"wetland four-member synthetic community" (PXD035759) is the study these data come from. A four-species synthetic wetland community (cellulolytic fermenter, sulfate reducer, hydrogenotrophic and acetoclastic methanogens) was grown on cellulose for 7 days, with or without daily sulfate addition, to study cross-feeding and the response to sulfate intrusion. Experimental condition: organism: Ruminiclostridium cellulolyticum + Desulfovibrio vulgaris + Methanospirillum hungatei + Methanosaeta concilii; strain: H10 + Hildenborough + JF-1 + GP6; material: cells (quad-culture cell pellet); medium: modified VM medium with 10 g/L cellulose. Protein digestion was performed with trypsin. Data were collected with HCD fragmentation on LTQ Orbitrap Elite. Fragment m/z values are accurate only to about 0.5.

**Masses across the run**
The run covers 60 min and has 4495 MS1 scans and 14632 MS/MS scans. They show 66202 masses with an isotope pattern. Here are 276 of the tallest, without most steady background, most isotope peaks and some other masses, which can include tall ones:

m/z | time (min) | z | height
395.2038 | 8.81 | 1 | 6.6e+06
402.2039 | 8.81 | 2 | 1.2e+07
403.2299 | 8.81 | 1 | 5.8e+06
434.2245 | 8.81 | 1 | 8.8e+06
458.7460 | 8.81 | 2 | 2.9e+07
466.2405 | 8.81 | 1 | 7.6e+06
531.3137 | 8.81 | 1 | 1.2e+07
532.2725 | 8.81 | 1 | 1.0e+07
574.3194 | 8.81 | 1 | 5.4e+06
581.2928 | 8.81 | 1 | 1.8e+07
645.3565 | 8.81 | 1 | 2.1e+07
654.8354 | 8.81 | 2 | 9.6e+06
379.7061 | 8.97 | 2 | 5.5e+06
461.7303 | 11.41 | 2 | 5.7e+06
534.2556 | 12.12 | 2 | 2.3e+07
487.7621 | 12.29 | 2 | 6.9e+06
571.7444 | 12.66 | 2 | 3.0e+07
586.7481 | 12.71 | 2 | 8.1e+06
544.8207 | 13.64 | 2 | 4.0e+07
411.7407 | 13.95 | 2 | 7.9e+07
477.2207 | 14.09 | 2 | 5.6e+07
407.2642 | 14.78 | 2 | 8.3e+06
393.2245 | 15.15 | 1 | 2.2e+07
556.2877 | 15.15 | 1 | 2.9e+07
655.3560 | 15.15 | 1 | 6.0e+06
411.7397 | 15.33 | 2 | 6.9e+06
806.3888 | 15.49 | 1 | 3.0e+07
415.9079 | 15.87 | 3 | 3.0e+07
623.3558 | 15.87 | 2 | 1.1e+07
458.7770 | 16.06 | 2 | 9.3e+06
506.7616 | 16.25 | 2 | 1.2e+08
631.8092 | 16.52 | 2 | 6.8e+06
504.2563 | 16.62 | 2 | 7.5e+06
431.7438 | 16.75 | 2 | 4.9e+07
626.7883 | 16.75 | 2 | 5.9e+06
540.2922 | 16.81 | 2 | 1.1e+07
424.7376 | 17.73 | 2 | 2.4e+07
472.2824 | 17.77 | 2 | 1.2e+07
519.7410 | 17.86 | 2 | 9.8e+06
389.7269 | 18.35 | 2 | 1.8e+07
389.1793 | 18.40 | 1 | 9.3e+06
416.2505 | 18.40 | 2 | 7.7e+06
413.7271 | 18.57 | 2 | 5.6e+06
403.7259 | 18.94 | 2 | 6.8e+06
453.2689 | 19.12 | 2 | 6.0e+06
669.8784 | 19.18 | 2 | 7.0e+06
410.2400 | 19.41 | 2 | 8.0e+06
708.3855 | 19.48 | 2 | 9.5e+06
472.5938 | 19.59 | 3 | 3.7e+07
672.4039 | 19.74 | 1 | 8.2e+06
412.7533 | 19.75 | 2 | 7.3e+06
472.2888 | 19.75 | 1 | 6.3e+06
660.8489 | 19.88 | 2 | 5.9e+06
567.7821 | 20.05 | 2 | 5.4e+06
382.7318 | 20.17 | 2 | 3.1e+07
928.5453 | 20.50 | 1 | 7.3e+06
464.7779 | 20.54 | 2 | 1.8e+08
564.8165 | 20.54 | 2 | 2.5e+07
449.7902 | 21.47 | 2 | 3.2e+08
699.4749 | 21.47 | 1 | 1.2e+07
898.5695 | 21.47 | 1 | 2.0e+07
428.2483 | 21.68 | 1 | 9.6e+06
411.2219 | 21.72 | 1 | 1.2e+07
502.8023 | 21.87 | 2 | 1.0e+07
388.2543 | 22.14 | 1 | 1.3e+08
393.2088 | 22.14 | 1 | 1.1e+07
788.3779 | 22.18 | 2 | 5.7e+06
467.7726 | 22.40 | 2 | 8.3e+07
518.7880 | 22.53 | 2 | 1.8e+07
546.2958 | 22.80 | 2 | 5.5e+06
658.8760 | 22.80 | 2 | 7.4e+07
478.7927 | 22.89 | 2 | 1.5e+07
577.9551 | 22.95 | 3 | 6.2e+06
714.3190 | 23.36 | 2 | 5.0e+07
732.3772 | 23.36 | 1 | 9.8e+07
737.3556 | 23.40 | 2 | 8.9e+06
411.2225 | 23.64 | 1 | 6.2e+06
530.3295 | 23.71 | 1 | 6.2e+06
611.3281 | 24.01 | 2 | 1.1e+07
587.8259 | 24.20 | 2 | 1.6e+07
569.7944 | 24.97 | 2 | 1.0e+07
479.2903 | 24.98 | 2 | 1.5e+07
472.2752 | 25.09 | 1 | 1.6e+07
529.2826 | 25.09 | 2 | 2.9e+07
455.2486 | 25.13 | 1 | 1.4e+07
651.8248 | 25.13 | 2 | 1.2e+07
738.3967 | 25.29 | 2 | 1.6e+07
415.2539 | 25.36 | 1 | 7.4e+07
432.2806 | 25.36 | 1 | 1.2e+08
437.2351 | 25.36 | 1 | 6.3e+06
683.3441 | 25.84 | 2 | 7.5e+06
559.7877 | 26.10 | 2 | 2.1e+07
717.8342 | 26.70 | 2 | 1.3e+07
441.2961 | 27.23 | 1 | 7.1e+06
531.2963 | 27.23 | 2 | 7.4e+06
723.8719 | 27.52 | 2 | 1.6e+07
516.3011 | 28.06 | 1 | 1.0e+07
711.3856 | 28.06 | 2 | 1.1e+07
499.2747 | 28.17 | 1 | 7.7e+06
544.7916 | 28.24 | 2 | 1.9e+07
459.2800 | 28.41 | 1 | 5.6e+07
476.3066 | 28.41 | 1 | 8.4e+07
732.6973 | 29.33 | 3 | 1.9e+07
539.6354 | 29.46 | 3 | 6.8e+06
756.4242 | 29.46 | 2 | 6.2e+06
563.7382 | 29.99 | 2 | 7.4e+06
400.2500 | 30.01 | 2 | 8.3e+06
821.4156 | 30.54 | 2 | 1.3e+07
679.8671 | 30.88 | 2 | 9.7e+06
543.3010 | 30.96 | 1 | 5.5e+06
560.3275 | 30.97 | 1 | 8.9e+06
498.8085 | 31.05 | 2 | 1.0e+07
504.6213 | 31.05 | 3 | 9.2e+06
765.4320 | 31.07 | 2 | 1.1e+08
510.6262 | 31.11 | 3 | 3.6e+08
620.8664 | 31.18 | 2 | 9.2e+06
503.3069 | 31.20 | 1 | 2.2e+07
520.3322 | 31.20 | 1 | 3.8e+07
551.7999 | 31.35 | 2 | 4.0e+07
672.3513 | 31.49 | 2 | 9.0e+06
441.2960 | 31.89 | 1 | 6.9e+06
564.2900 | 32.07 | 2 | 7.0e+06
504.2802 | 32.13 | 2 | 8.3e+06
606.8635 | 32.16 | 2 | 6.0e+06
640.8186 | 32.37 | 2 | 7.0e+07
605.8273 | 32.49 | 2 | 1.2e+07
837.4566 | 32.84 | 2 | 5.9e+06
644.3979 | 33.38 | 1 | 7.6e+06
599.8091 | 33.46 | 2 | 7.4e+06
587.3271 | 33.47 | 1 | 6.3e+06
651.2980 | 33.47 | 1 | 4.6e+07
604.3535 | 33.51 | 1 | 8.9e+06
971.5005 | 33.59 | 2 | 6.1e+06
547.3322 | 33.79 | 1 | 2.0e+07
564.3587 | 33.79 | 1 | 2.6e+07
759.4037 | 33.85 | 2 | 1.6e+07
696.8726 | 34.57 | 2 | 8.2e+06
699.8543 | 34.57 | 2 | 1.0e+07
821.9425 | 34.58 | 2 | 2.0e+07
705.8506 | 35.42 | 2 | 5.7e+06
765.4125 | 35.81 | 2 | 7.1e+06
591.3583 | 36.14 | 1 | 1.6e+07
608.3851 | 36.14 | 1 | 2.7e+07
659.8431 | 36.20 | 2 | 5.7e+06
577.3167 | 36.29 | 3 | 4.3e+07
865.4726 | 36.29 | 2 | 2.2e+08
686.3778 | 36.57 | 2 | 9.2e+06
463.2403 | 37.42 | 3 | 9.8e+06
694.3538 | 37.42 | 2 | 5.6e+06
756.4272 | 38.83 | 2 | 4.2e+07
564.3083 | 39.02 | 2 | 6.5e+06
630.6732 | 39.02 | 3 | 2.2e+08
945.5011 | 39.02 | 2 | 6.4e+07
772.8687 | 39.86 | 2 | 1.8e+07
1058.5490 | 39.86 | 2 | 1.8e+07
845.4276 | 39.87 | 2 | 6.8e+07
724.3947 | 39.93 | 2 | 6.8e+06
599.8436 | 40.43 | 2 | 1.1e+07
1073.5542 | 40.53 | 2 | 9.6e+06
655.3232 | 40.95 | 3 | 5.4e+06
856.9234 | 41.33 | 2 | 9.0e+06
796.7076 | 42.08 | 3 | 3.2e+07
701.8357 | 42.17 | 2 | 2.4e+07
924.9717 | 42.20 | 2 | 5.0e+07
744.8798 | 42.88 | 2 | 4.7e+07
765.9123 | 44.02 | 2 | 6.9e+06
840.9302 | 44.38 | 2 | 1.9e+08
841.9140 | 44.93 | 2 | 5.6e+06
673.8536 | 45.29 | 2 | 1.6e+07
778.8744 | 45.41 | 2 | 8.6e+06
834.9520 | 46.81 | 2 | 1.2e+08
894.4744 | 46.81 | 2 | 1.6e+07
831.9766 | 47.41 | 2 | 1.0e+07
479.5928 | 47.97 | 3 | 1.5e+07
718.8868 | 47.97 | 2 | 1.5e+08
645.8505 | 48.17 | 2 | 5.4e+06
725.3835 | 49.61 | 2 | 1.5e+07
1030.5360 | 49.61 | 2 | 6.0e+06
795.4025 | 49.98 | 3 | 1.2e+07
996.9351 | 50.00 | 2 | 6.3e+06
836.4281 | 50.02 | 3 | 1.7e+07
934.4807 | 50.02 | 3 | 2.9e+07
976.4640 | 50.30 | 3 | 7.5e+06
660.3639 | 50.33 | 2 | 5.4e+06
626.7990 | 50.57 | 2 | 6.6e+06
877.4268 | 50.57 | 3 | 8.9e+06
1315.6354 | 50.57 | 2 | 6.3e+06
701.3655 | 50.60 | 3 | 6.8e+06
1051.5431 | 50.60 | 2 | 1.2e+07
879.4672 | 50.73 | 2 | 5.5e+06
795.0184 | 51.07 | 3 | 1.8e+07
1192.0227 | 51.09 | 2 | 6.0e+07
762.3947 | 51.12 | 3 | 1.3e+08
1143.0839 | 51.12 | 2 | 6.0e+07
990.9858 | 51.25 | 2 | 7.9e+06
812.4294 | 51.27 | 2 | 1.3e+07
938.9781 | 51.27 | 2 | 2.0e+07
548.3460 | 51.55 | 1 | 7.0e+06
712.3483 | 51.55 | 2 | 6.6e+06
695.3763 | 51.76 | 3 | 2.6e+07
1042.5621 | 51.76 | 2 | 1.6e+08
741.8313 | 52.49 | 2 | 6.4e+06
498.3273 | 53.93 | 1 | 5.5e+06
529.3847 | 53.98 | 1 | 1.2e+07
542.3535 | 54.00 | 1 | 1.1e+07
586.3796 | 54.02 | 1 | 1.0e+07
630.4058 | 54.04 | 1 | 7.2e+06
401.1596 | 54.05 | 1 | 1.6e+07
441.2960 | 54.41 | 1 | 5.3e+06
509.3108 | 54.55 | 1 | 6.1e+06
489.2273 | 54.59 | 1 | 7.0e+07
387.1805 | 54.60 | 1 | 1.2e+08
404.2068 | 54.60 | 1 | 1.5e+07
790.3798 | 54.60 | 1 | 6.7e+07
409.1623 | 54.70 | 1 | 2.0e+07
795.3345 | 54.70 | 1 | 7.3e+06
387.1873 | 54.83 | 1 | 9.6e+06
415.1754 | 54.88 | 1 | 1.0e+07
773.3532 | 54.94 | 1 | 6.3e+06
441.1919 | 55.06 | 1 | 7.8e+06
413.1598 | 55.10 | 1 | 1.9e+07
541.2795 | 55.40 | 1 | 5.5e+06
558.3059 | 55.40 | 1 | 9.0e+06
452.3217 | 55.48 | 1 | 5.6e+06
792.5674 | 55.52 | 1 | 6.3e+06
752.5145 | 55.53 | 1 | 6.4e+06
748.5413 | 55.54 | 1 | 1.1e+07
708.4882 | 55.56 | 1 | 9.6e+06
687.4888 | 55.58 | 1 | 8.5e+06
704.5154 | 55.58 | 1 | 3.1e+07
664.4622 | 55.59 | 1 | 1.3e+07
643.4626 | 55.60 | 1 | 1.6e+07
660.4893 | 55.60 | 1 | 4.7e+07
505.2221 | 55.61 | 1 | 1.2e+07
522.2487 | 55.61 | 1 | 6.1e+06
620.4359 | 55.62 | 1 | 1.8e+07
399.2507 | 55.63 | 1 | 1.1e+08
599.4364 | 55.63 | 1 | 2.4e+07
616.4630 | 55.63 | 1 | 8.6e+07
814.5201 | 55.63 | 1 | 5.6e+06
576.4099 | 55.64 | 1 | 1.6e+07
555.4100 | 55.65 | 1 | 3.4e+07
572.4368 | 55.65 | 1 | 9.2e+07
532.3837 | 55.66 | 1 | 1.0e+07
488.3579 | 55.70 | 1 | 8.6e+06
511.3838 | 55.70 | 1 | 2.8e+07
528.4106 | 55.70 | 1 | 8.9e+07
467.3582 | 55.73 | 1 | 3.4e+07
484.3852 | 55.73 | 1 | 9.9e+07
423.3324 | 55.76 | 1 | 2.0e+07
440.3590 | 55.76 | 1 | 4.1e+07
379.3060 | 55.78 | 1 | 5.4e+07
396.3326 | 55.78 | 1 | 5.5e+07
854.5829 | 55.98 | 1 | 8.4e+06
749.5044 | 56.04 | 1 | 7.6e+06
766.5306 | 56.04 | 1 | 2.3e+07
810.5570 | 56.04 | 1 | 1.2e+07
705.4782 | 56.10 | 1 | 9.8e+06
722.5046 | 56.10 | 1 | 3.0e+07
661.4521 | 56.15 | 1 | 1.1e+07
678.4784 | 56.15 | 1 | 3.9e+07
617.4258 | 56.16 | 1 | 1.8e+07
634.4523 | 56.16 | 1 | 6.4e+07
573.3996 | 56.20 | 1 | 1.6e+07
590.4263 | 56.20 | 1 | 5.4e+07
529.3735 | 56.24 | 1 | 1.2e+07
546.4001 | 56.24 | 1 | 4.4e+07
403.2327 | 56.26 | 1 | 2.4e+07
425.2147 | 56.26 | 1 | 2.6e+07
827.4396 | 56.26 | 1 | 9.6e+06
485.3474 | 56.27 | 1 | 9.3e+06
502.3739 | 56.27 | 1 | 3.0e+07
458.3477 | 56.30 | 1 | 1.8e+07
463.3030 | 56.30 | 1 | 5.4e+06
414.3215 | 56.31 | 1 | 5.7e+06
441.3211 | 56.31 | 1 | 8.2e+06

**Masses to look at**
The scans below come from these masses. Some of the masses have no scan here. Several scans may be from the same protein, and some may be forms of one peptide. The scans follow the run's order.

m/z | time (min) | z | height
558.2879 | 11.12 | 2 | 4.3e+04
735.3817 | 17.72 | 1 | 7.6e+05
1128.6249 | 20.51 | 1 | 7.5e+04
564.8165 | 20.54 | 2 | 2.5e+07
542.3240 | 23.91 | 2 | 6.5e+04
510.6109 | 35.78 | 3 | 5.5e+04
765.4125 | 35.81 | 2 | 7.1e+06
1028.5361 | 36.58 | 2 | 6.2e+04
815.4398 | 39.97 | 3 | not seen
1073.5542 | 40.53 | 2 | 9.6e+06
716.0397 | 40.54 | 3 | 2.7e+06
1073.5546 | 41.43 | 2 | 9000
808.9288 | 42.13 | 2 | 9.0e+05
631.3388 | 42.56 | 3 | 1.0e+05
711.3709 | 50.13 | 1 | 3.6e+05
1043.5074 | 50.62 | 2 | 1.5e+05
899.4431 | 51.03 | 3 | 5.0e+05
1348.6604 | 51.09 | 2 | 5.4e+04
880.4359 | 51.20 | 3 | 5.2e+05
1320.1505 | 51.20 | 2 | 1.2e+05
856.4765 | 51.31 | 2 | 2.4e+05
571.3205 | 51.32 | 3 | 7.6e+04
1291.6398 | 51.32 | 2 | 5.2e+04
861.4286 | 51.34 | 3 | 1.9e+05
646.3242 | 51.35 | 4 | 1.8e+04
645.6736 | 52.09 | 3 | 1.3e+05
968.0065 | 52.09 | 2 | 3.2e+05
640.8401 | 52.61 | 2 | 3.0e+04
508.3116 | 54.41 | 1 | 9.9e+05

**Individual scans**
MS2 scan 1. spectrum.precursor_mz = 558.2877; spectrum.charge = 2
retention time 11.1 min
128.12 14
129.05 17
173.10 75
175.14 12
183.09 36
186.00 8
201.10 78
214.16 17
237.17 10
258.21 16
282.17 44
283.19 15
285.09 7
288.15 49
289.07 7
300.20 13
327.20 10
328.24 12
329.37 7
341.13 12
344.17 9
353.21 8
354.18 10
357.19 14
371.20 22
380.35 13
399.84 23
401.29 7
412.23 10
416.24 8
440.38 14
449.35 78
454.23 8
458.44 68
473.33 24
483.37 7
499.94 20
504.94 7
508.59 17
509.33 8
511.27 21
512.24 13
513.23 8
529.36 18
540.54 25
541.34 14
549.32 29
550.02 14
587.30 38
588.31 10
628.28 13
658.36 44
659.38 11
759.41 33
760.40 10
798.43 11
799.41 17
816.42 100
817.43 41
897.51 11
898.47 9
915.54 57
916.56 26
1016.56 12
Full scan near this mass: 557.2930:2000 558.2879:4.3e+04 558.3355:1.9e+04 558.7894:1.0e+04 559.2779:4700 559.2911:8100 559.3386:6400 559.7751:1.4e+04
Call: VTVGTANGKPGD 0.99
From: Cellulosome anchoring protein cohesin region (Ccel_0728, B8I7V0)
Ions assigned: 288.15: y3, 416.24: y4, 473.33: y5, 587.30: y6, 658.36: y7, 759.41: y8, 380.35: y8^2, 816.42: y9, 915.54: y10, 1016.56: y11, 201.10: b2, 300.20: b3, 357.19: b4, 529.36: b6, 285.09: y6-18^2, 798.43: y9-18, 799.41: y9-17, 183.09: b2-18, 282.17: b3-18, 440.38: b5-18, 511.27: b6-18, 173.10: a2, 458.44: y10^2 or b5, 897.51: y10-18 or a10, 549.32: p-18^2, 588.31: y6 isotope, 659.38: y7 isotope, 760.40: y8 isotope, 817.43: y9 isotope, 916.56: y10 isotope

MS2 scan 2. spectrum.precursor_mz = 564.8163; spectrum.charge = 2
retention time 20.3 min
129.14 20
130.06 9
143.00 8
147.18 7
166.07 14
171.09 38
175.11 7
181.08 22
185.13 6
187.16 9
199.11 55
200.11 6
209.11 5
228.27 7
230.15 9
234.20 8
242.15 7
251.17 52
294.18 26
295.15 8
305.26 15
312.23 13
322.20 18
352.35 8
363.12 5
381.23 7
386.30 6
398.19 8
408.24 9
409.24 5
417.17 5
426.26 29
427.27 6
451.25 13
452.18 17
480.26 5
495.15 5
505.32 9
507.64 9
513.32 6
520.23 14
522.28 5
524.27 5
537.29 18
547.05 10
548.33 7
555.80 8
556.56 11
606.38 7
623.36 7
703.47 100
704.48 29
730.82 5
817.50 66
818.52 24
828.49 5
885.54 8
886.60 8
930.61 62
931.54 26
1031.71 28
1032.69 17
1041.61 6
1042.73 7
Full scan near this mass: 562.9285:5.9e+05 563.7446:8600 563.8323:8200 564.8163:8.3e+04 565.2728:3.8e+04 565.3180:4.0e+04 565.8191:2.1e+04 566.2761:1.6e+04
Call: PTINPTSISAK 0.99
From: Cellulosome anchoring protein cohesin region (Ccel_0728, B8I7V0)
Ions assigned: 147.18: y1, 305.26: y3, 505.32: y5, 703.47: y7, 352.35: y7^2, 817.50: y8, 930.61: y9, 1031.71: y10, 199.11: b2, 312.23: b3, 426.26: b4, 129.14: y1-18, 181.08: b2-18, 294.18: b3-18, 408.24: b4-18, 171.09: a2, 427.27: b4 isotope, 704.48: y7 isotope, 818.52: y8 isotope, 931.54: y9 isotope, 1032.69: y10 isotope

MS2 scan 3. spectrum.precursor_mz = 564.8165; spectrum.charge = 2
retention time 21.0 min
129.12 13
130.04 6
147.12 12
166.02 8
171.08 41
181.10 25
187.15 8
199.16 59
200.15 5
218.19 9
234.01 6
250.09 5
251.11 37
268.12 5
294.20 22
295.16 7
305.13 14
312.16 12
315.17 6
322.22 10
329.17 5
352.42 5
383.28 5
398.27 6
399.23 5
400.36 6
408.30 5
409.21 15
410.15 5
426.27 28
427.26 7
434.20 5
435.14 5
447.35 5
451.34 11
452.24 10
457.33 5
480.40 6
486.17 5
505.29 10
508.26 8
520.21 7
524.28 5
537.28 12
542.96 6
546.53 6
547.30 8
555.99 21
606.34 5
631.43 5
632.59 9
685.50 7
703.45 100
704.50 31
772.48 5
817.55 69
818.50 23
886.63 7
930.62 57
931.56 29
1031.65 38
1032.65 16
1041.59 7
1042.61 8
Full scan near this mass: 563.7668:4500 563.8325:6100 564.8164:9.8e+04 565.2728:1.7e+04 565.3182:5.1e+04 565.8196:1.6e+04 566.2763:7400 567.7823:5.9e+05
Same precursor as scan 2. Shared peaks include scan 2's y1, y3, y5, y7, y7^2, y8, y9 and y10.
Call: PTINPTSISAK 0.99
From: Cellulosome anchoring protein cohesin region (Ccel_0728, B8I7V0)
Ions assigned: 147.12: y1, 218.19: y2, 305.13: y3, 505.29: y5, 703.45: y7, 352.42: y7^2, 817.55: y8, 930.62: y9, 1031.65: y10, 199.16: b2, 312.16: b3, 426.27: b4, 129.12: y1-18, 685.50: y7-18, 181.10: b2-18, 294.20: b3-18, 408.30: b4-18, 409.21: b4-17, 171.08: a2, 398.27: a4, 555.99: p-18^2, 410.15: b4-17 isotope, 427.26: b4 isotope, 704.50: y7 isotope, 818.50: y8 isotope, 931.56: y9 isotope, 1032.65: y10 isotope

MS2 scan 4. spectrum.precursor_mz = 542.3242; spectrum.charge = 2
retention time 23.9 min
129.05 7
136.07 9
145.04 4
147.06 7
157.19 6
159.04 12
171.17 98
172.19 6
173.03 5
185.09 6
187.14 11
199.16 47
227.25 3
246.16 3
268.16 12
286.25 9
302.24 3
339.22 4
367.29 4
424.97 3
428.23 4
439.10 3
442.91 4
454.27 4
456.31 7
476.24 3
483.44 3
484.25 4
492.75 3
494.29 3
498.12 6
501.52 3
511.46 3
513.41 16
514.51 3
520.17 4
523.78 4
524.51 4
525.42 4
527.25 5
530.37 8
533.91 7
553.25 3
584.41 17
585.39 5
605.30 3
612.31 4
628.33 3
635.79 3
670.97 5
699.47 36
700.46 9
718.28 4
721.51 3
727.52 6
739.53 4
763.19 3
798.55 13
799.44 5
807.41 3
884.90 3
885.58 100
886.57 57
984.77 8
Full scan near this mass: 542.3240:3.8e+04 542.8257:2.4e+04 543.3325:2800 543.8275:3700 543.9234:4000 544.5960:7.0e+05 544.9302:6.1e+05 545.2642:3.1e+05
Call: VVSVDAGPIVK 0.99
From: Cellulosome anchoring protein cohesin region (Ccel_0728, B8I7V0)
Ions assigned: 246.16: y2, 456.31: y4, 513.41: y5, 584.41: y6, 699.47: y7, 798.55: y8, 885.58: y9, 984.77: y10, 199.16: b2, 286.25: b3, 628.33: b7, 268.16: b3-18, 367.29: b4-18, 171.17: a2, 514.51: y5 isotope, 585.39: y6 isotope, 700.46: y7 isotope, 799.44: y8 isotope, 886.57: y9 isotope

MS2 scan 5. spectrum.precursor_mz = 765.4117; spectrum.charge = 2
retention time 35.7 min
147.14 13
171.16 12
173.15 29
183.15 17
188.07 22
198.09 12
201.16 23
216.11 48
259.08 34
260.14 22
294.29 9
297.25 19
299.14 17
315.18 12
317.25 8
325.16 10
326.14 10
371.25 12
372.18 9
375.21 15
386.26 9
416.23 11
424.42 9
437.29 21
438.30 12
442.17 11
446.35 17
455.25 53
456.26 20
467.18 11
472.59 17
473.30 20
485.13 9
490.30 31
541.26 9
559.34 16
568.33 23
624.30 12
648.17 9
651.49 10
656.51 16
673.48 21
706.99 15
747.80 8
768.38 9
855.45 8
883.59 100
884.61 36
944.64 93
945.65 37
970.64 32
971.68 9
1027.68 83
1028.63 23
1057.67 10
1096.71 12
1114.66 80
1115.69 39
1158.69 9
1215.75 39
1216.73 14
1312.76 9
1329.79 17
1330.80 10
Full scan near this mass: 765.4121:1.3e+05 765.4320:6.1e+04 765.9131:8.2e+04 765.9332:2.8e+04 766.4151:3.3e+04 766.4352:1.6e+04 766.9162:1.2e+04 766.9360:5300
Call: VTNTSGSPINLADLK 0.99
From: Cellulosome anchoring protein cohesin region (Ccel_0728, B8I7V0)
Ions assigned: 147.14: y1, 375.21: y3, 446.35: y4, 559.34: y5, 673.48: y6, 883.59: y8, 970.64: y9, 1027.68: y10, 1114.66: y11, 1215.75: y12, 1329.79: y13, 201.16: b2, 315.18: b3, 416.23: b4, 1096.71: y11-18, 1312.76: y13-17, 183.15: b2-18, 297.25: b3-18, 173.15: a2, 656.51: y6-17 or y13-18^2, 884.61: y8 isotope, 971.68: y9 isotope, 1028.63: y10 isotope, 1115.69: y11 isotope, 1216.73: y12 isotope, 1330.80: y13 isotope

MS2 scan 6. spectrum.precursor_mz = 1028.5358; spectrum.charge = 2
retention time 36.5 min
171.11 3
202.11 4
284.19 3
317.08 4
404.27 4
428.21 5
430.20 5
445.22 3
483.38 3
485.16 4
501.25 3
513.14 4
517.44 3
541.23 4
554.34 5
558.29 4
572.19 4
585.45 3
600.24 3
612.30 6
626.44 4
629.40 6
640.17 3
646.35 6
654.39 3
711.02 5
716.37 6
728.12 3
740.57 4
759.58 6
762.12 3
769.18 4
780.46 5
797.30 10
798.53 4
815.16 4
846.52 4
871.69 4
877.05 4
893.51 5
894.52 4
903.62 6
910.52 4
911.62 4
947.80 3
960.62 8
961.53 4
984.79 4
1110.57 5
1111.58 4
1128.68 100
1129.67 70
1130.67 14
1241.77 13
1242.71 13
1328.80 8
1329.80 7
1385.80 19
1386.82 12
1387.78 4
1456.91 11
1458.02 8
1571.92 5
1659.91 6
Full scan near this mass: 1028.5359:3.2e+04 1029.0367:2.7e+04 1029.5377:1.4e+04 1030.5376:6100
Call: VALNSDAGSLPAGGSIEIQTR 0.99
From: Cellulosome anchoring protein cohesin region (Ccel_0728, B8I7V0)
Ions assigned: 404.27: y3, 517.44: y4, 646.35: y5, 759.58: y6, 846.52: y7, 903.62: y8, 960.62: y9, 1128.68: y11, 1241.77: y12, 1328.80: y13, 1385.80: y14, 1456.91: y15, 1571.92: y16, 171.11: b2, 284.19: b3, 600.24: b6, 629.40: y5-17, 654.39: b7-17, 797.30: b9-18, 910.52: b10-18, 961.53: y9 isotope, 1129.67: y11 isotope, 1329.80: y13 isotope, 1386.82: y14 isotope, 1458.02: y15 isotope

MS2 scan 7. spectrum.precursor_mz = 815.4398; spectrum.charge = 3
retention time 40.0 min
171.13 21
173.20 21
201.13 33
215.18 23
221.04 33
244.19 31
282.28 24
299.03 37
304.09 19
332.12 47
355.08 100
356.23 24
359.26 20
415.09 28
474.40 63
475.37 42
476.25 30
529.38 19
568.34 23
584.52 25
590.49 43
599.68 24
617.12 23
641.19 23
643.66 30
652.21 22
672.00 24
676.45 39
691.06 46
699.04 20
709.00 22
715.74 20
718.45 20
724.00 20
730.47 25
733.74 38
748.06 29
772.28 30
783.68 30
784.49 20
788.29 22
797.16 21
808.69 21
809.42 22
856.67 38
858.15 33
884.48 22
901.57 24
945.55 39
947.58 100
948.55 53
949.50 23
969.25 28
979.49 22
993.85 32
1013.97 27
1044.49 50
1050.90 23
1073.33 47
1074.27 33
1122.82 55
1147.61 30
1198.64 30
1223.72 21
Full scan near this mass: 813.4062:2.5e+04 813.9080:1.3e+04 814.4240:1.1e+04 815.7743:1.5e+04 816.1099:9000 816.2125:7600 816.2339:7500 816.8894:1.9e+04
Compared with scan 1, this peptide measures about 1328.74 Da heavier. Shared peaks include scan 1's b2 and b6. Moved by the same mass, divided by the ion's charge: scan 1's y8^2 to 1044.49 (y21^2 here).
Call: VTVGTANGKPGDTVTVPVTFADVAK 0.90
From: Cellulosome anchoring protein cohesin region (Ccel_0728, B8I7V0)
Ions assigned: 947.58: y9, 474.40: y9^2, 1147.61: y11, 901.57: y18^2, 993.85: y20^2, 1044.49: y21^2, 1073.33: y22^2, 1122.82: y23^2, 201.13: b2, 529.38: b6, 1198.64: b13, 599.68: b13^2, 282.28: b3-18, 173.20: a2, 415.09: b9^2 or y4-17, 948.55: y9 isotope

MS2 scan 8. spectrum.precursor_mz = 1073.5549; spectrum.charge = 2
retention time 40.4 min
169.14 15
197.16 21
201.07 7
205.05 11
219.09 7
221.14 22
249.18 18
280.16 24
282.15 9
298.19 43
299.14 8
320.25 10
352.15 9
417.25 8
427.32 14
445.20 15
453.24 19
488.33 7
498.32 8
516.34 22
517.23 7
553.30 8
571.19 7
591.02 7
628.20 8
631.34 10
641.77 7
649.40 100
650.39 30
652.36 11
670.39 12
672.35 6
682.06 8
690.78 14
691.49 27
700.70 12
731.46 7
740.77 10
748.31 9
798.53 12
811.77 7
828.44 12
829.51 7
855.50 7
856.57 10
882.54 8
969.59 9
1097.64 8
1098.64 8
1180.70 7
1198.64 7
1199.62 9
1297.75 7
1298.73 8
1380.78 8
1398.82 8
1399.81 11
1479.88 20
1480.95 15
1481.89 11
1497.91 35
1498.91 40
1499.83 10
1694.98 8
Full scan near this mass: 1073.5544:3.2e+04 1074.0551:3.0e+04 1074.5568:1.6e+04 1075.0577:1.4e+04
Against scan 7, the neutral mass is about 298.20 Da lighter. Shared peaks include scan 7's b2 and b13. Shifted by that mass: scan 7's y9 to 649.40 (y6 here).
Call: VTVGTANGKPGDTVTVPVTFAD 0.99
From: Cellulosome anchoring protein cohesin region (Ccel_0728, B8I7V0)
Ions assigned: 205.05: y2, 352.15: y3, 453.24: y4, 649.40: y6, 748.31: y7, 201.07: b2, 828.44: b9, 1097.64: b12, 1198.64: b13, 1297.75: b14, 1398.82: b15, 1497.91: b16, 631.34: y6-18, 731.46: y7-17, 282.15: b3-18, 1180.70: b13-18, 1380.78: b15-18, 1479.88: b16-18, 672.35: a8, 650.39: y6 isotope, 829.51: b9 isotope, 1480.95: b16-18 isotope, 1498.91: b16 isotope

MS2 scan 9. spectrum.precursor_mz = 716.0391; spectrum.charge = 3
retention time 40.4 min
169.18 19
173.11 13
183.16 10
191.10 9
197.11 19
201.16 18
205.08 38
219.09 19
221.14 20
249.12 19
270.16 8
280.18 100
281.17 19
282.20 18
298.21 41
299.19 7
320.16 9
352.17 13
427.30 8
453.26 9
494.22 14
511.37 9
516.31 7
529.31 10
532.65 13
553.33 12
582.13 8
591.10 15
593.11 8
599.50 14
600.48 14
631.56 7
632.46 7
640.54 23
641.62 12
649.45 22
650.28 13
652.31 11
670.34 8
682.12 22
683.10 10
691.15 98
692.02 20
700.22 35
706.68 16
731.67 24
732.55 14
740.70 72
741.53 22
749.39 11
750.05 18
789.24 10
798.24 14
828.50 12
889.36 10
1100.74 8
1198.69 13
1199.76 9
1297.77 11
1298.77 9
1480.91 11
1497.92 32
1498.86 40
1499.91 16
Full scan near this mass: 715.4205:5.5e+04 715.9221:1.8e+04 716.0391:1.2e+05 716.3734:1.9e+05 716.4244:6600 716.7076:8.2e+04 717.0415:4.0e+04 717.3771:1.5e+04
Same neutral mass as scan 8, at another charge and at about the same time. The peaks in common include scan 8's b2, b9, b13, b14, b16, y2, y3 and y4.
Call: VTVGTANGKPGDTVTVPVTFAD 0.99
From: Cellulosome anchoring protein cohesin region (Ccel_0728, B8I7V0)
Ions assigned: 205.08: y2, 352.17: y3, 453.26: y4, 201.16: b2, 529.31: b6, 828.50: b9, 1198.69: b13, 1297.77: b14, 1497.92: b16, 749.39: b16^2, 798.24: b17^2, 631.56: y6-18, 516.31: y10-18^2, 183.16: b2-18, 511.37: b6-18, 640.54: b14-18^2, 691.15: b15-18^2, 740.70: b16-18^2, 173.11: a2, 649.45: y6 or b14^2, 700.22: b15^2 or b8, 1199.76: b13 isotope, 1298.77: b14 isotope

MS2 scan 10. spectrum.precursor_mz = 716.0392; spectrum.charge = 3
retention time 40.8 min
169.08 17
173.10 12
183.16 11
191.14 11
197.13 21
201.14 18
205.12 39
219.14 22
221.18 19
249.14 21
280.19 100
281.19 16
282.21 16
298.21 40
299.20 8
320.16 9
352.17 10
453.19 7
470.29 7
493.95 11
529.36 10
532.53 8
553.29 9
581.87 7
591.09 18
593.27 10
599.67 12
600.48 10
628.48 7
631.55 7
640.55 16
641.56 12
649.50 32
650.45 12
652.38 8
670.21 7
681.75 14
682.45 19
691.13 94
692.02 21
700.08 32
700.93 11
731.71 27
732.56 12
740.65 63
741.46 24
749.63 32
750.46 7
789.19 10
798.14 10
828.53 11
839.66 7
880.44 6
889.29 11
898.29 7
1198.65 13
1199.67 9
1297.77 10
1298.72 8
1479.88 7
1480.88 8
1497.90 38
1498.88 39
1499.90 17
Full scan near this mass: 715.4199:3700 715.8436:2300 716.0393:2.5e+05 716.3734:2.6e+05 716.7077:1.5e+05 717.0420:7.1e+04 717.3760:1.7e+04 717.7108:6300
Same precursor as scan 9 and at about the same time. The peaks in common include scan 9's b13, b14, b16, b16^2, b17^2, y2, y3 and y4.
Call: VTVGTANGKPGDTVTVPVTFAD 0.99
From: Cellulosome anchoring protein cohesin region (Ccel_0728, B8I7V0)
Ions assigned: 205.12: y2, 352.17: y3, 453.19: y4, 201.14: b2, 529.36: b6, 828.53: b9, 1198.65: b13, 599.67: b13^2, 1297.77: b14, 700.08: b15^2, 1497.90: b16, 749.63: b16^2, 798.14: b17^2, 898.29: b19^2, 183.16: b2-18, 682.45: b8-18, 591.09: b13-18^2, 640.55: b14-18^2, 691.13: b15-18^2, 1479.88: b16-18, 740.65: b16-18^2, 789.19: b17-18^2, 889.29: b19-18^2, 173.10: a2, 649.50: b14^2 or y6, 1199.67: b13 isotope, 1298.72: b14 isotope, 1498.88: b16 isotope

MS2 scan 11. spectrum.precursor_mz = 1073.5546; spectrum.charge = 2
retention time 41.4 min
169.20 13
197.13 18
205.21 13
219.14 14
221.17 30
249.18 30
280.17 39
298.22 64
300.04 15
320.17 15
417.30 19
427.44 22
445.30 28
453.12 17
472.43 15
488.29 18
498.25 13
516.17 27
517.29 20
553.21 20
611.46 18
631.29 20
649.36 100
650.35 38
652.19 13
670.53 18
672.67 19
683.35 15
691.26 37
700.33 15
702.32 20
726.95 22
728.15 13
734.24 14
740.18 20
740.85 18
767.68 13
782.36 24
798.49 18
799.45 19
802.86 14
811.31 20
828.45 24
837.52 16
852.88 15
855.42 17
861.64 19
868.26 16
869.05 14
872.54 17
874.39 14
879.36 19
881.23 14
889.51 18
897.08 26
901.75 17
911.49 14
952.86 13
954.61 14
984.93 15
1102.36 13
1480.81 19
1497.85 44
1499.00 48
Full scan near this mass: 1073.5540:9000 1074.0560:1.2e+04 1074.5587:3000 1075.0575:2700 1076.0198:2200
The same precursor as scan 8. Recurring here: scan 8's b9, b16, y2, y4 and y6.
Call: VTVGTANGKPGDTVTVPVTFAD 0.70
From: Cellulosome anchoring protein cohesin region (Ccel_0728, B8I7V0), if the peptide is right
Ions assigned: 205.21: y2, 453.12: y4, 649.36: y6, 300.04: b3, 700.33: b8, 828.45: b9, 1497.85: b16, 631.29: y6-18, 683.35: b8-17, 811.31: b9-17, 1480.81: b16-17, 650.35: y6 isotope, 1499.00: b16 isotope

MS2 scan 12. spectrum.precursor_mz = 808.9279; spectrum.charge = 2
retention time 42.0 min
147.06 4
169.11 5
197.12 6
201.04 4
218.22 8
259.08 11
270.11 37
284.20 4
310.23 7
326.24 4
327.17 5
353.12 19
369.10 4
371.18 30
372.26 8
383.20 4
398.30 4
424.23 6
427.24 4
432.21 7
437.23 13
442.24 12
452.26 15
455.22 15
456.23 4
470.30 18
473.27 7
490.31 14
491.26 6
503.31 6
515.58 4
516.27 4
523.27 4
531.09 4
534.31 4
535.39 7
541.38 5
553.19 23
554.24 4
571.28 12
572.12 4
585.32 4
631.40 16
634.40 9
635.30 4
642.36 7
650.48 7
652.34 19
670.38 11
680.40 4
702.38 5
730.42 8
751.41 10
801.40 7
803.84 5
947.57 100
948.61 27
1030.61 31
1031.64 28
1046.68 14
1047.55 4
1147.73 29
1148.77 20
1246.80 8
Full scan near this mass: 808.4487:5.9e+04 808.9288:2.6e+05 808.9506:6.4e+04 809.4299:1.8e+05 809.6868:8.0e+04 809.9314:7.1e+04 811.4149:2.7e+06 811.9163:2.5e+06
Compared with scan 7, this peptide measures about 827.46 Da lighter. The peaks in common include that scan's y9 and y11. Shifted by that mass: that scan's b13 to 371.18 (b4 here).
Call: PGDTVTVPVTFADVAK 0.99
From: Cellulosome anchoring protein cohesin region (Ccel_0728, B8I7V0)
Ions assigned: 147.06: y1, 218.22: y2, 432.21: y4, 503.31: y5, 650.48: y6, 751.41: y7, 947.57: y9, 1046.68: y10, 1147.73: y11, 1246.80: y12, 270.11: b3, 371.18: b4, 470.30: b5, 571.28: b6, 670.38: b7, 353.12: b4-18, 452.26: b5-18, 553.19: b6-18, 652.34: b7-18, 442.24: a5, 642.36: a7, 372.26: b4 isotope, 572.12: b6 isotope, 948.61: y9 isotope, 1047.55: y10 isotope, 1148.77: y11 isotope

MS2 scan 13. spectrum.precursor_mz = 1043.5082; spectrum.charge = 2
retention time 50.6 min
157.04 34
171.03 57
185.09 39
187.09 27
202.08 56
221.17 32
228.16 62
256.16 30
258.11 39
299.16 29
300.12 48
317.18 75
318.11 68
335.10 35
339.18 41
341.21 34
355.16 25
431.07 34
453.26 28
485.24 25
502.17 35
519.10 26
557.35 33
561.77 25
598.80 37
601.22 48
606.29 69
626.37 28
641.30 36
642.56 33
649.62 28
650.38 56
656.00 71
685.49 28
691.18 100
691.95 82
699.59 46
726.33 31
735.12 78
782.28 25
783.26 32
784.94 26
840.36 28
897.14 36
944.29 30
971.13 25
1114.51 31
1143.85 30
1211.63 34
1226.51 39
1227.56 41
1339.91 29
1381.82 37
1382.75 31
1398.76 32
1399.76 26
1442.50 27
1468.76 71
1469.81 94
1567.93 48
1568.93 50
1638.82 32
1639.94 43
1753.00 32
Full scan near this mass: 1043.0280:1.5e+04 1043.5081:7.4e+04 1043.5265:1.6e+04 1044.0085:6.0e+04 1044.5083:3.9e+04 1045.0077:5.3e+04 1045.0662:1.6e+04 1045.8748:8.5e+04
Call: AVSPAVTNADHYLEVALNSD 0.99
From: Cellulosome anchoring protein cohesin region (Ccel_0728, B8I7V0)
Ions assigned: 221.17: y2, 335.10: y3, 519.10: y5, 171.03: b2, 258.11: b3, 355.16: b4, 626.37: b7, 1226.51: b12, 1339.91: b13, 1468.76: b14, 1567.93: b15, 1638.82: b16, 1442.50: y13-18, 1568.93: b15 isotope

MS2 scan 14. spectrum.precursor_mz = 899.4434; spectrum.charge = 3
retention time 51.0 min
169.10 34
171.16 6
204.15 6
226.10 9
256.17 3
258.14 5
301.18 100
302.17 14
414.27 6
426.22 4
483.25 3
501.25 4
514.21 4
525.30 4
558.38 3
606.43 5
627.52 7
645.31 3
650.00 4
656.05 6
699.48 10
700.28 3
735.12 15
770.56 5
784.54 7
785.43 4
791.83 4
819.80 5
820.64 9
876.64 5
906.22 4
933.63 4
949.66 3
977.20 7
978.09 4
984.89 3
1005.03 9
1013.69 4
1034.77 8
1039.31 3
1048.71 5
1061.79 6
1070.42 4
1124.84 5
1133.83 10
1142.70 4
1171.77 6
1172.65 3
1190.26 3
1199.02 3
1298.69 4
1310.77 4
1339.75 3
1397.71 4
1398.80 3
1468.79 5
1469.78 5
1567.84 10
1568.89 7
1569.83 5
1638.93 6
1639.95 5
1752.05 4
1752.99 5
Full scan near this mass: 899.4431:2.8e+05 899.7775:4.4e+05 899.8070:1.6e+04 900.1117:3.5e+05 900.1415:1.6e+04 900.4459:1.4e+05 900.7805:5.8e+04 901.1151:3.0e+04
Compared with scan 13, the neutral mass is about 610.31 Da heavier. Shared peaks include scan 13's b2, b3, b13, b14, b15 and b16.
Call: AVSPAVTNADHYLEVALNSDAGSLPAGG 0.99
From: Cellulosome anchoring protein cohesin region (Ccel_0728, B8I7V0)
Ions assigned: 204.15: y3, 301.18: y4, 414.27: y5, 501.25: y6, 558.38: y7, 1171.77: y24^2, 171.16: b2, 258.14: b3, 426.22: b5, 525.30: b6, 1339.75: b13, 1468.79: b14, 735.12: b14^2, 1567.84: b15, 784.54: b15^2, 1638.93: b16, 1752.05: b17, 876.64: b17^2, 933.63: b18^2, 977.20: b19^2, 1034.77: b20^2, 483.25: y6-18, 169.10: b4-18^2, 1133.83: b23-17^2, 1469.78: b14 isotope, 1568.89: b15 isotope, 1639.95: b16 isotope

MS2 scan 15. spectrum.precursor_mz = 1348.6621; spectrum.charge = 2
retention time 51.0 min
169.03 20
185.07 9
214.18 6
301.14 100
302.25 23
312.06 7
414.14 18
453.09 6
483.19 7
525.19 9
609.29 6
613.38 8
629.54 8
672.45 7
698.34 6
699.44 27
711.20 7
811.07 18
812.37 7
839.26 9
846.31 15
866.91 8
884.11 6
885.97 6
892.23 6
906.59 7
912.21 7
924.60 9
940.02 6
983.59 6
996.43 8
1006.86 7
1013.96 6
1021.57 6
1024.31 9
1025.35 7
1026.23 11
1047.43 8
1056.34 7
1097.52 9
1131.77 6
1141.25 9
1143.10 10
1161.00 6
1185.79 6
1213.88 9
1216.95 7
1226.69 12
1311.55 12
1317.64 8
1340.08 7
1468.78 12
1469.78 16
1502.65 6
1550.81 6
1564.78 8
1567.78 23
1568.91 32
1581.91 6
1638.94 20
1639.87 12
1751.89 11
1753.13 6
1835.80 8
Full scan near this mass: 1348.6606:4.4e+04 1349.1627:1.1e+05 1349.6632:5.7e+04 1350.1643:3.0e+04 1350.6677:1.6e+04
The same neutral mass as scan 14, in a different charge state and at about the same time. The peaks in common include scan 14's b6, b14, b15, b16, b17, y4 and y5.
Call: AVSPAVTNADHYLEVALNSDAGSLPAGG 0.90
From: Cellulosome anchoring protein cohesin region (Ccel_0728, B8I7V0)
Ions assigned: 301.14: y4, 414.14: y5, 629.54: y8, 885.97: y18^2, 525.19: b6, 1226.69: b12, 1468.78: b14, 1567.78: b15, 1638.94: b16, 1751.89: b17, 483.19: y6-18, 609.29: b7-17, 1550.81: b15-17, 1311.55: a13 or b27^2, 1639.87: b16 isotope

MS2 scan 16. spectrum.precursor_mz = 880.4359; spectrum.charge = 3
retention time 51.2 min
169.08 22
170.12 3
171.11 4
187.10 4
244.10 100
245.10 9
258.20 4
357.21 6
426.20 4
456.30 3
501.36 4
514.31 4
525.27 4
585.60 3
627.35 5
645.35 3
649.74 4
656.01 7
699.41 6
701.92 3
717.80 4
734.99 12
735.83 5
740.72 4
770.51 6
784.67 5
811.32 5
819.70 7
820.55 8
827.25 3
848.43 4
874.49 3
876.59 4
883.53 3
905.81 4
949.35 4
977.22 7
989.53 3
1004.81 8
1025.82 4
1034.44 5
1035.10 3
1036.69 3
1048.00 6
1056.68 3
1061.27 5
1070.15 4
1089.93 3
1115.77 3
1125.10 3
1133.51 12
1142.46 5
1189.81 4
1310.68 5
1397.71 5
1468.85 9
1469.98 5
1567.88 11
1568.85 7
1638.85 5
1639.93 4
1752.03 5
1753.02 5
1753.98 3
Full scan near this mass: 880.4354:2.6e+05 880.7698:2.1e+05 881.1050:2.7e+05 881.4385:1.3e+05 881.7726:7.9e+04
Compared with scan 14, the neutral mass is about 57.02 Da lighter. The peaks in common include scan 14's b14, b14^2, b15, b15^2, b16, b17, b17^2 and b19^2. Moved by the same mass: scan 14's y4 to 244.10 (y3 here), y5 to 357.21 (y4 here), y7 to 501.36 (y6 here).
Call: AVSPAVTNADHYLEVALNSDAGSLPAG 0.99
From: Cellulosome anchoring protein cohesin region (Ccel_0728, B8I7V0)
Ions assigned: 244.10: y3, 357.21: y4, 501.36: y6, 171.11: b2, 258.20: b3, 525.27: b6, 1468.85: b14, 734.99: b14^2, 1567.88: b15, 784.67: b15^2, 1638.85: b16, 1752.03: b17, 876.59: b17^2, 977.22: b19^2, 1070.15: b21^2, 1133.51: b23-18^2 or b23-17^2, 1469.98: b14 isotope, 1568.85: b15 isotope, 1639.93: b16 isotope, 1753.02: b17 isotope

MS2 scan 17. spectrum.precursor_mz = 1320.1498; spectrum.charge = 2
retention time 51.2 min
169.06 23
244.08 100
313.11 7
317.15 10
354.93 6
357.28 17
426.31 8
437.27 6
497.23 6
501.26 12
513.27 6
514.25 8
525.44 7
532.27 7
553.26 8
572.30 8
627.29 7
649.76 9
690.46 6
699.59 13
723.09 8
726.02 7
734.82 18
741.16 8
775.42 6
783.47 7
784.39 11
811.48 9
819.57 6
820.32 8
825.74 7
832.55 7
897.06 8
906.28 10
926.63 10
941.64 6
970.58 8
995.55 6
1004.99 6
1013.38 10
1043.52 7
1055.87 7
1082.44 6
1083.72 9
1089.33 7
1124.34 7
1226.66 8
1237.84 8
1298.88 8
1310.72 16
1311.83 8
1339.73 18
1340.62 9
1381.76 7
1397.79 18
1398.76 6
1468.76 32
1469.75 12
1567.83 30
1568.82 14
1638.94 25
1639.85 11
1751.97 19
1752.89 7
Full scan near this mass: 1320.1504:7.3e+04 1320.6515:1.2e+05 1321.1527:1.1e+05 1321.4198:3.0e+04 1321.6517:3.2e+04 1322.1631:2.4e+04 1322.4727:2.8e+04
The same neutral mass as scan 16, in a different charge state and at about the same time. Shared peaks include that scan's b14^2, b15, b15^2, b16, b17, y3, y4 and y6.
Call: AVSPAVTNADHYLEVALNSDAGSLPAG 0.99
From: Cellulosome anchoring protein cohesin region (Ccel_0728, B8I7V0)
Ions assigned: 244.08: y3, 357.28: y4, 501.26: y6, 572.30: y7, 426.31: b5, 525.44: b6, 811.48: b9, 926.63: b10, 1226.66: b12, 1339.73: b13, 1468.76: b14, 734.82: b14^2, 1567.83: b15, 784.39: b15^2, 1638.94: b16, 1751.97: b17, 941.64: y19-18^2, 497.23: a6, 783.47: a9, 1340.62: b13 isotope, 1469.75: b14 isotope, 1568.82: b15 isotope, 1639.85: b16 isotope, 1752.89: b17 isotope

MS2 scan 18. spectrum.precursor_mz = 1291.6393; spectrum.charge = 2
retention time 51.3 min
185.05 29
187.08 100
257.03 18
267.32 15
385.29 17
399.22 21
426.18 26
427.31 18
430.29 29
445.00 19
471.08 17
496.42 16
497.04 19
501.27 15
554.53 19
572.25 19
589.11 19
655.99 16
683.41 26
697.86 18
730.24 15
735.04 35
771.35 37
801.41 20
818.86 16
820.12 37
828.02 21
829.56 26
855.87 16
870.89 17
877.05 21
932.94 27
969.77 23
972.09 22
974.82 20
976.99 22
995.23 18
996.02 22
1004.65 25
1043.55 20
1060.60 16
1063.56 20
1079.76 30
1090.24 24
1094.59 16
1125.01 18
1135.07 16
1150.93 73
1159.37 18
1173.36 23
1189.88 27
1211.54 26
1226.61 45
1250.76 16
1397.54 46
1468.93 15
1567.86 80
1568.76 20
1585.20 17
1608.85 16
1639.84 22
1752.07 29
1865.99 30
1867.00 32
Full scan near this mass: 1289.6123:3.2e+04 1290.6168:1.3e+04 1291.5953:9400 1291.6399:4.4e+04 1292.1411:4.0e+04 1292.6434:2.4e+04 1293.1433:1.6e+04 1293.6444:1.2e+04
Relative to scan 17, the neutral mass is about 57.02 Da lighter. The peaks in common include that scan's b5, b12, b14, b14^2, b15 and b17. Shifted by that mass: that scan's y3 to 187.08 (y2 here).
Call: AVSPAVTNADHYLEVALNSDAGSLPA 0.85
From: Cellulosome anchoring protein cohesin region (Ccel_0728, B8I7V0)
Ions assigned: 187.08: y2, 426.18: b5, 1063.56: b11, 1226.61: b12, 1468.93: b14, 735.04: b14^2, 1567.86: b15, 1752.07: b17, 1865.99: b18, 976.99: b19^2, 1639.84: y16-17, 820.12: b16^2 or y16-18^2, 1568.76: b15 isotope, 1867.00: b18 isotope

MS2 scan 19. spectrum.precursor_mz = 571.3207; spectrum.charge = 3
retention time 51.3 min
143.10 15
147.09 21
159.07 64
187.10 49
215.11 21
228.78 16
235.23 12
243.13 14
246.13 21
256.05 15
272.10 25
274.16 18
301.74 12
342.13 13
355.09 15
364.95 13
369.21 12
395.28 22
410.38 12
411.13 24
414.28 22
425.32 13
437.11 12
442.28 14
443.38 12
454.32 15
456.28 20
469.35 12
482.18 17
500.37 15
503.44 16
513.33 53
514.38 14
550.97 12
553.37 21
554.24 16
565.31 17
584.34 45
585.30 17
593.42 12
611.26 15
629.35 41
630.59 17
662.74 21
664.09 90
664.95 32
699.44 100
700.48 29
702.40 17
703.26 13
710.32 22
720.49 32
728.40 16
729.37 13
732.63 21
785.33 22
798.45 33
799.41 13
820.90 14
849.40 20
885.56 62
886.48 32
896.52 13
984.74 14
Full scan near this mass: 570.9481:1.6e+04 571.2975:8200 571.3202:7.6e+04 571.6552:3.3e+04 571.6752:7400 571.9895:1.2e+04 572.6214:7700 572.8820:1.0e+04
Compared with scan 4, the neutral mass is about 628.31 Da heavier. The peaks in common include that scan's y2, y4, y5, y6, y7, y8 and y9.
Call: DASLLEVVSVDAGPIVK 0.99
From: Cellulosome anchoring protein cohesin region (Ccel_0728, B8I7V0)
Ions assigned: 147.09: y1, 246.13: y2, 456.28: y4, 228.78: y4^2, 513.33: y5, 584.34: y6, 699.44: y7, 798.45: y8, 885.56: y9, 187.10: b2, 274.16: b3, 500.37: b5, 728.40: b7, 414.28: b8^2, 256.05: b3-18, 369.21: b4-18, 611.26: b6-18, 710.32: b7-18, 159.07: a2, 514.38: y5 isotope, 585.30: y6 isotope, 700.48: y7 isotope, 799.41: y8 isotope, 886.48: y9 isotope

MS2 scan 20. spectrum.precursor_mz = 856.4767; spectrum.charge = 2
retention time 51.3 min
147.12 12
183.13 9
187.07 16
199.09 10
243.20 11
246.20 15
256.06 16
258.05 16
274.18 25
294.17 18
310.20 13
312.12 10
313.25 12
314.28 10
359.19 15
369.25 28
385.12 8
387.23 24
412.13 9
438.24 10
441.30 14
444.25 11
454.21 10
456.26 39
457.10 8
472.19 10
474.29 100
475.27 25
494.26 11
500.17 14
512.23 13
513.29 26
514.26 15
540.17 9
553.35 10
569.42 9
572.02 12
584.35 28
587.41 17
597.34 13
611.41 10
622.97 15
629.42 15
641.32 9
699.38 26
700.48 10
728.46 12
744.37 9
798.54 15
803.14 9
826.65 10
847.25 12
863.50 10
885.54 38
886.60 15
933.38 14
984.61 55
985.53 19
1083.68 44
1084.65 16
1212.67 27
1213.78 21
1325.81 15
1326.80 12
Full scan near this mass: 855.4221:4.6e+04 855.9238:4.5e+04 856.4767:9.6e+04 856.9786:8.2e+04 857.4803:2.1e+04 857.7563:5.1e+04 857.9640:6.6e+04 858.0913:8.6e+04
The same neutral mass as scan 19, at another charge and at about the same time. The peaks in common include that scan's y1, y2, y4, y5, y6, y7, y8 and y9.
Call: DASLLEVVSVDAGPIVK 0.99
From: Cellulosome anchoring protein cohesin region (Ccel_0728, B8I7V0)
Ions assigned: 147.12: y1, 246.20: y2, 456.26: y4, 513.29: y5, 584.35: y6, 699.38: y7, 798.54: y8, 885.54: y9, 984.61: y10, 1083.68: y11, 1212.67: y12, 1325.81: y13, 187.07: b2, 274.18: b3, 387.23: b4, 500.17: b5, 629.42: b6, 728.46: b7, 438.24: y4-18, 256.06: b3-18, 369.25: b4-18, 611.41: b6-18, 359.19: y3 or a4, 457.10: y4 isotope, 700.48: y7 isotope, 886.60: y9 isotope, 985.53: y10 isotope, 1084.65: y11 isotope, 1213.78: y12 isotope, 1326.80: y13 isotope

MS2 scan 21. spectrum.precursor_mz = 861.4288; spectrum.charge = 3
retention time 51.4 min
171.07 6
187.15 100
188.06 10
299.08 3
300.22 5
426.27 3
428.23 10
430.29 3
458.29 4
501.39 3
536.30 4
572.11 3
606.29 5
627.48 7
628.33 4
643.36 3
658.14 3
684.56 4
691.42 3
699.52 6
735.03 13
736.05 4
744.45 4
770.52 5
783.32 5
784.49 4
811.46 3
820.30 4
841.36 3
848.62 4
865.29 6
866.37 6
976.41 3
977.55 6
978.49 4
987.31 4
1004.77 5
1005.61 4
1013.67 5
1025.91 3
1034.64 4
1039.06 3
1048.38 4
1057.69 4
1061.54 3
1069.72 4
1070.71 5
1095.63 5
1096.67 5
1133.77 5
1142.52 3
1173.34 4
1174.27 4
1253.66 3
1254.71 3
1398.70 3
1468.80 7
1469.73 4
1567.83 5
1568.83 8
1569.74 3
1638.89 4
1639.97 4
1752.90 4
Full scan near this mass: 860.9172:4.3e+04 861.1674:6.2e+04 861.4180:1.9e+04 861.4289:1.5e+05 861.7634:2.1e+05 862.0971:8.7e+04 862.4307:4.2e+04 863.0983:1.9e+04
The same neutral mass as scan 18, in a different charge state and at about the same time. Recurring here: scan 18's b14, b14^2, b15 and y2.
Call: AVSPAVTNADHYLEVALNSDAGSLPA 0.90
From: Cellulosome anchoring protein cohesin region (Ccel_0728, B8I7V0)
Ions assigned: 187.15: y2, 300.22: y3, 171.07: b2, 811.46: b9, 1468.80: b14, 735.03: b14^2, 1567.83: b15, 1638.89: b16, 1034.64: b20^2, 1096.67: y12-18, 1469.73: b14 isotope, 1639.97: b16 isotope

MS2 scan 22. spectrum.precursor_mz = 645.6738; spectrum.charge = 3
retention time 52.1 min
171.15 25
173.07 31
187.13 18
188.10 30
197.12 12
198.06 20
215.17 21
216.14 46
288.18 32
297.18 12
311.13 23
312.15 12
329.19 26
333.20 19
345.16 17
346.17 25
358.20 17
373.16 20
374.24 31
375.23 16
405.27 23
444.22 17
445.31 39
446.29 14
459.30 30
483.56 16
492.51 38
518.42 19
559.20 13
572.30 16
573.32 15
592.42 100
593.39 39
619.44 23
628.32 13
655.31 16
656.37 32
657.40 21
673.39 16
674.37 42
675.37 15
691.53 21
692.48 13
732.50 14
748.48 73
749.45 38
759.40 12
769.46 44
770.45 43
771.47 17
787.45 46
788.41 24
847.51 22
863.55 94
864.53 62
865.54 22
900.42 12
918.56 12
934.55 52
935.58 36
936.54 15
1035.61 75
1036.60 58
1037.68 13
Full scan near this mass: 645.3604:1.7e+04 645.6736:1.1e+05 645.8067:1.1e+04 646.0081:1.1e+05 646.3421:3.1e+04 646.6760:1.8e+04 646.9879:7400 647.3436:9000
Call: NTITDELITADGVFANIK 0.99
From: Cellulosome anchoring protein cohesin region (Ccel_0728, B8I7V0)
Ions assigned: 374.24: y3, 445.31: y4, 592.42: y5, 691.53: y6, 748.48: y7, 863.55: y8, 934.55: y9, 1035.61: y10, 518.42: y10^2, 216.14: b2, 329.19: b3, 674.37: b6, 787.45: b7, 900.42: b8, 311.13: b3-18, 656.37: b6-18, 769.46: b7-18, 492.51: b9-18^2, 759.40: a7, 188.10: a2 or y3^2, 446.29: y4 isotope, 593.39: y5 isotope, 675.37: b6 isotope, 749.45: y7 isotope, 788.41: b7 isotope, 864.53: y8 isotope, 935.58: y9 isotope, 1036.60: y10 isotope

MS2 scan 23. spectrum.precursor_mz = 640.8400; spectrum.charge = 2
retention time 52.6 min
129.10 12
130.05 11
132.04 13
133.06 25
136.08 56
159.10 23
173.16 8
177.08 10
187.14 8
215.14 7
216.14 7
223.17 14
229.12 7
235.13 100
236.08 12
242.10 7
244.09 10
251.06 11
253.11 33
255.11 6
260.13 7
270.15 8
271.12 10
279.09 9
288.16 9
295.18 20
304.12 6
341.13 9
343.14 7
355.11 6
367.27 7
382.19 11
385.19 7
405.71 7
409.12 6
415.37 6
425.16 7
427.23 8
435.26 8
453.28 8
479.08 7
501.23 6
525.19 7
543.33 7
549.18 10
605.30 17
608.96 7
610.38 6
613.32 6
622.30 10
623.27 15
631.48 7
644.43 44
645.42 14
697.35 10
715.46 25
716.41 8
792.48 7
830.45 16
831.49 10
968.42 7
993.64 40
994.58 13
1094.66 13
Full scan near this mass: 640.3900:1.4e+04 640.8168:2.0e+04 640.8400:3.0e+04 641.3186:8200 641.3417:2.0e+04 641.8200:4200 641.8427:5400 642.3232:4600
Call: GTNEVTLLASYL 0.99
From: Cellulosome anchoring protein cohesin region (Ccel_0728, B8I7V0)
Ions assigned: 132.04: y1, 295.18: y2, 382.19: y3, 453.28: y4, 159.10: b2, 501.23: b5, 715.46: b7, 435.26: y4-18, 255.11: b3-18, 385.19: b4-17, 697.35: b7-18, 968.42: b10-18, 136.08: immonium Y, 716.41: b7 isotope

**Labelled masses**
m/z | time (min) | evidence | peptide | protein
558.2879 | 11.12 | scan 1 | VTVGTANGKPGD | Cellulosome anchoring protein cohesin region (B8I7V0)
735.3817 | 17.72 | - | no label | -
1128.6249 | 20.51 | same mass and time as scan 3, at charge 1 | PTINPTSISAK | Cellulosome anchoring protein cohesin region (B8I7V0)
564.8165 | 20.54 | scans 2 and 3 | PTINPTSISAK | Cellulosome anchoring protein cohesin region (B8I7V0)
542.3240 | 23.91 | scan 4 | VVSVDAGPIVK | Cellulosome anchoring protein cohesin region (B8I7V0)
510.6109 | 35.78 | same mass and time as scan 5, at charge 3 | VTNTSGSPINLADLK | Cellulosome anchoring protein cohesin region (B8I7V0)
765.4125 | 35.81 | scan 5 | VTNTSGSPINLADLK | Cellulosome anchoring protein cohesin region (B8I7V0)
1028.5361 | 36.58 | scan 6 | VALNSDAGSLPAGGSIEIQTR | Cellulosome anchoring protein cohesin region (B8I7V0)
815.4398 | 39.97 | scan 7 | VTVGTANGKPGDTVTVPVTFADVAK | Cellulosome anchoring protein cohesin region (B8I7V0)
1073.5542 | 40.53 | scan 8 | VTVGTANGKPGDTVTVPVTFAD | Cellulosome anchoring protein cohesin region (B8I7V0)
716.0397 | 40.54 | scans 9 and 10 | VTVGTANGKPGDTVTVPVTFAD | Cellulosome anchoring protein cohesin region (B8I7V0)
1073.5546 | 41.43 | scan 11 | VTVGTANGKPGDTVTVPVTFAD (uncertain) | Cellulosome anchoring protein cohesin region (B8I7V0), if the peptide is right
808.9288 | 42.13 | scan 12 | PGDTVTVPVTFADVAK | Cellulosome anchoring protein cohesin region (B8I7V0)
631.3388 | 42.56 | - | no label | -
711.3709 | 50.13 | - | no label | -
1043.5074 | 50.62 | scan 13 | AVSPAVTNADHYLEVALNSD | Cellulosome anchoring protein cohesin region (B8I7V0)
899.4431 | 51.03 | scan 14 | AVSPAVTNADHYLEVALNSDAGSLPAGG | Cellulosome anchoring protein cohesin region (B8I7V0)
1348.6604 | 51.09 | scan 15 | AVSPAVTNADHYLEVALNSDAGSLPAGG | Cellulosome anchoring protein cohesin region (B8I7V0)
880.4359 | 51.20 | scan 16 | AVSPAVTNADHYLEVALNSDAGSLPAG | Cellulosome anchoring protein cohesin region (B8I7V0)
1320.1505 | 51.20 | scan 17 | AVSPAVTNADHYLEVALNSDAGSLPAG | Cellulosome anchoring protein cohesin region (B8I7V0)
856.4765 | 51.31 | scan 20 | DASLLEVVSVDAGPIVK | Cellulosome anchoring protein cohesin region (B8I7V0)
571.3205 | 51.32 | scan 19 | DASLLEVVSVDAGPIVK | Cellulosome anchoring protein cohesin region (B8I7V0)
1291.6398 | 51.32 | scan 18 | AVSPAVTNADHYLEVALNSDAGSLPA | Cellulosome anchoring protein cohesin region (B8I7V0)
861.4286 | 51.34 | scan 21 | AVSPAVTNADHYLEVALNSDAGSLPA | Cellulosome anchoring protein cohesin region (B8I7V0)
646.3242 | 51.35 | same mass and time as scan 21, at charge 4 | AVSPAVTNADHYLEVALNSDAGSLPA | Cellulosome anchoring protein cohesin region (B8I7V0)
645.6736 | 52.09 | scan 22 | NTITDELITADGVFANIK | Cellulosome anchoring protein cohesin region (B8I7V0)
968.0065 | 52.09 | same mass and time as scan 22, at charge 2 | NTITDELITADGVFANIK | Cellulosome anchoring protein cohesin region (B8I7V0)
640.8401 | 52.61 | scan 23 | GTNEVTLLASYL | Cellulosome anchoring protein cohesin region (B8I7V0)
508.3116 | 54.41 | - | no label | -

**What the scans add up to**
- Scans 1, 2, 3, 4, 5, 6, 7, 8, 9, 10, 12, 13, 14, 15, 16, 17, 18, 19, 20, 21, 22 and 23: 15 peptides of Cellulosome anchoring protein cohesin region (Ccel_0728, B8I7V0). These scans cover residues 55-69, 110-144, 197-207, 239-250, 290-314, 328-344 and 366-383 of its 1546 residues. Scan 11 may belong here too.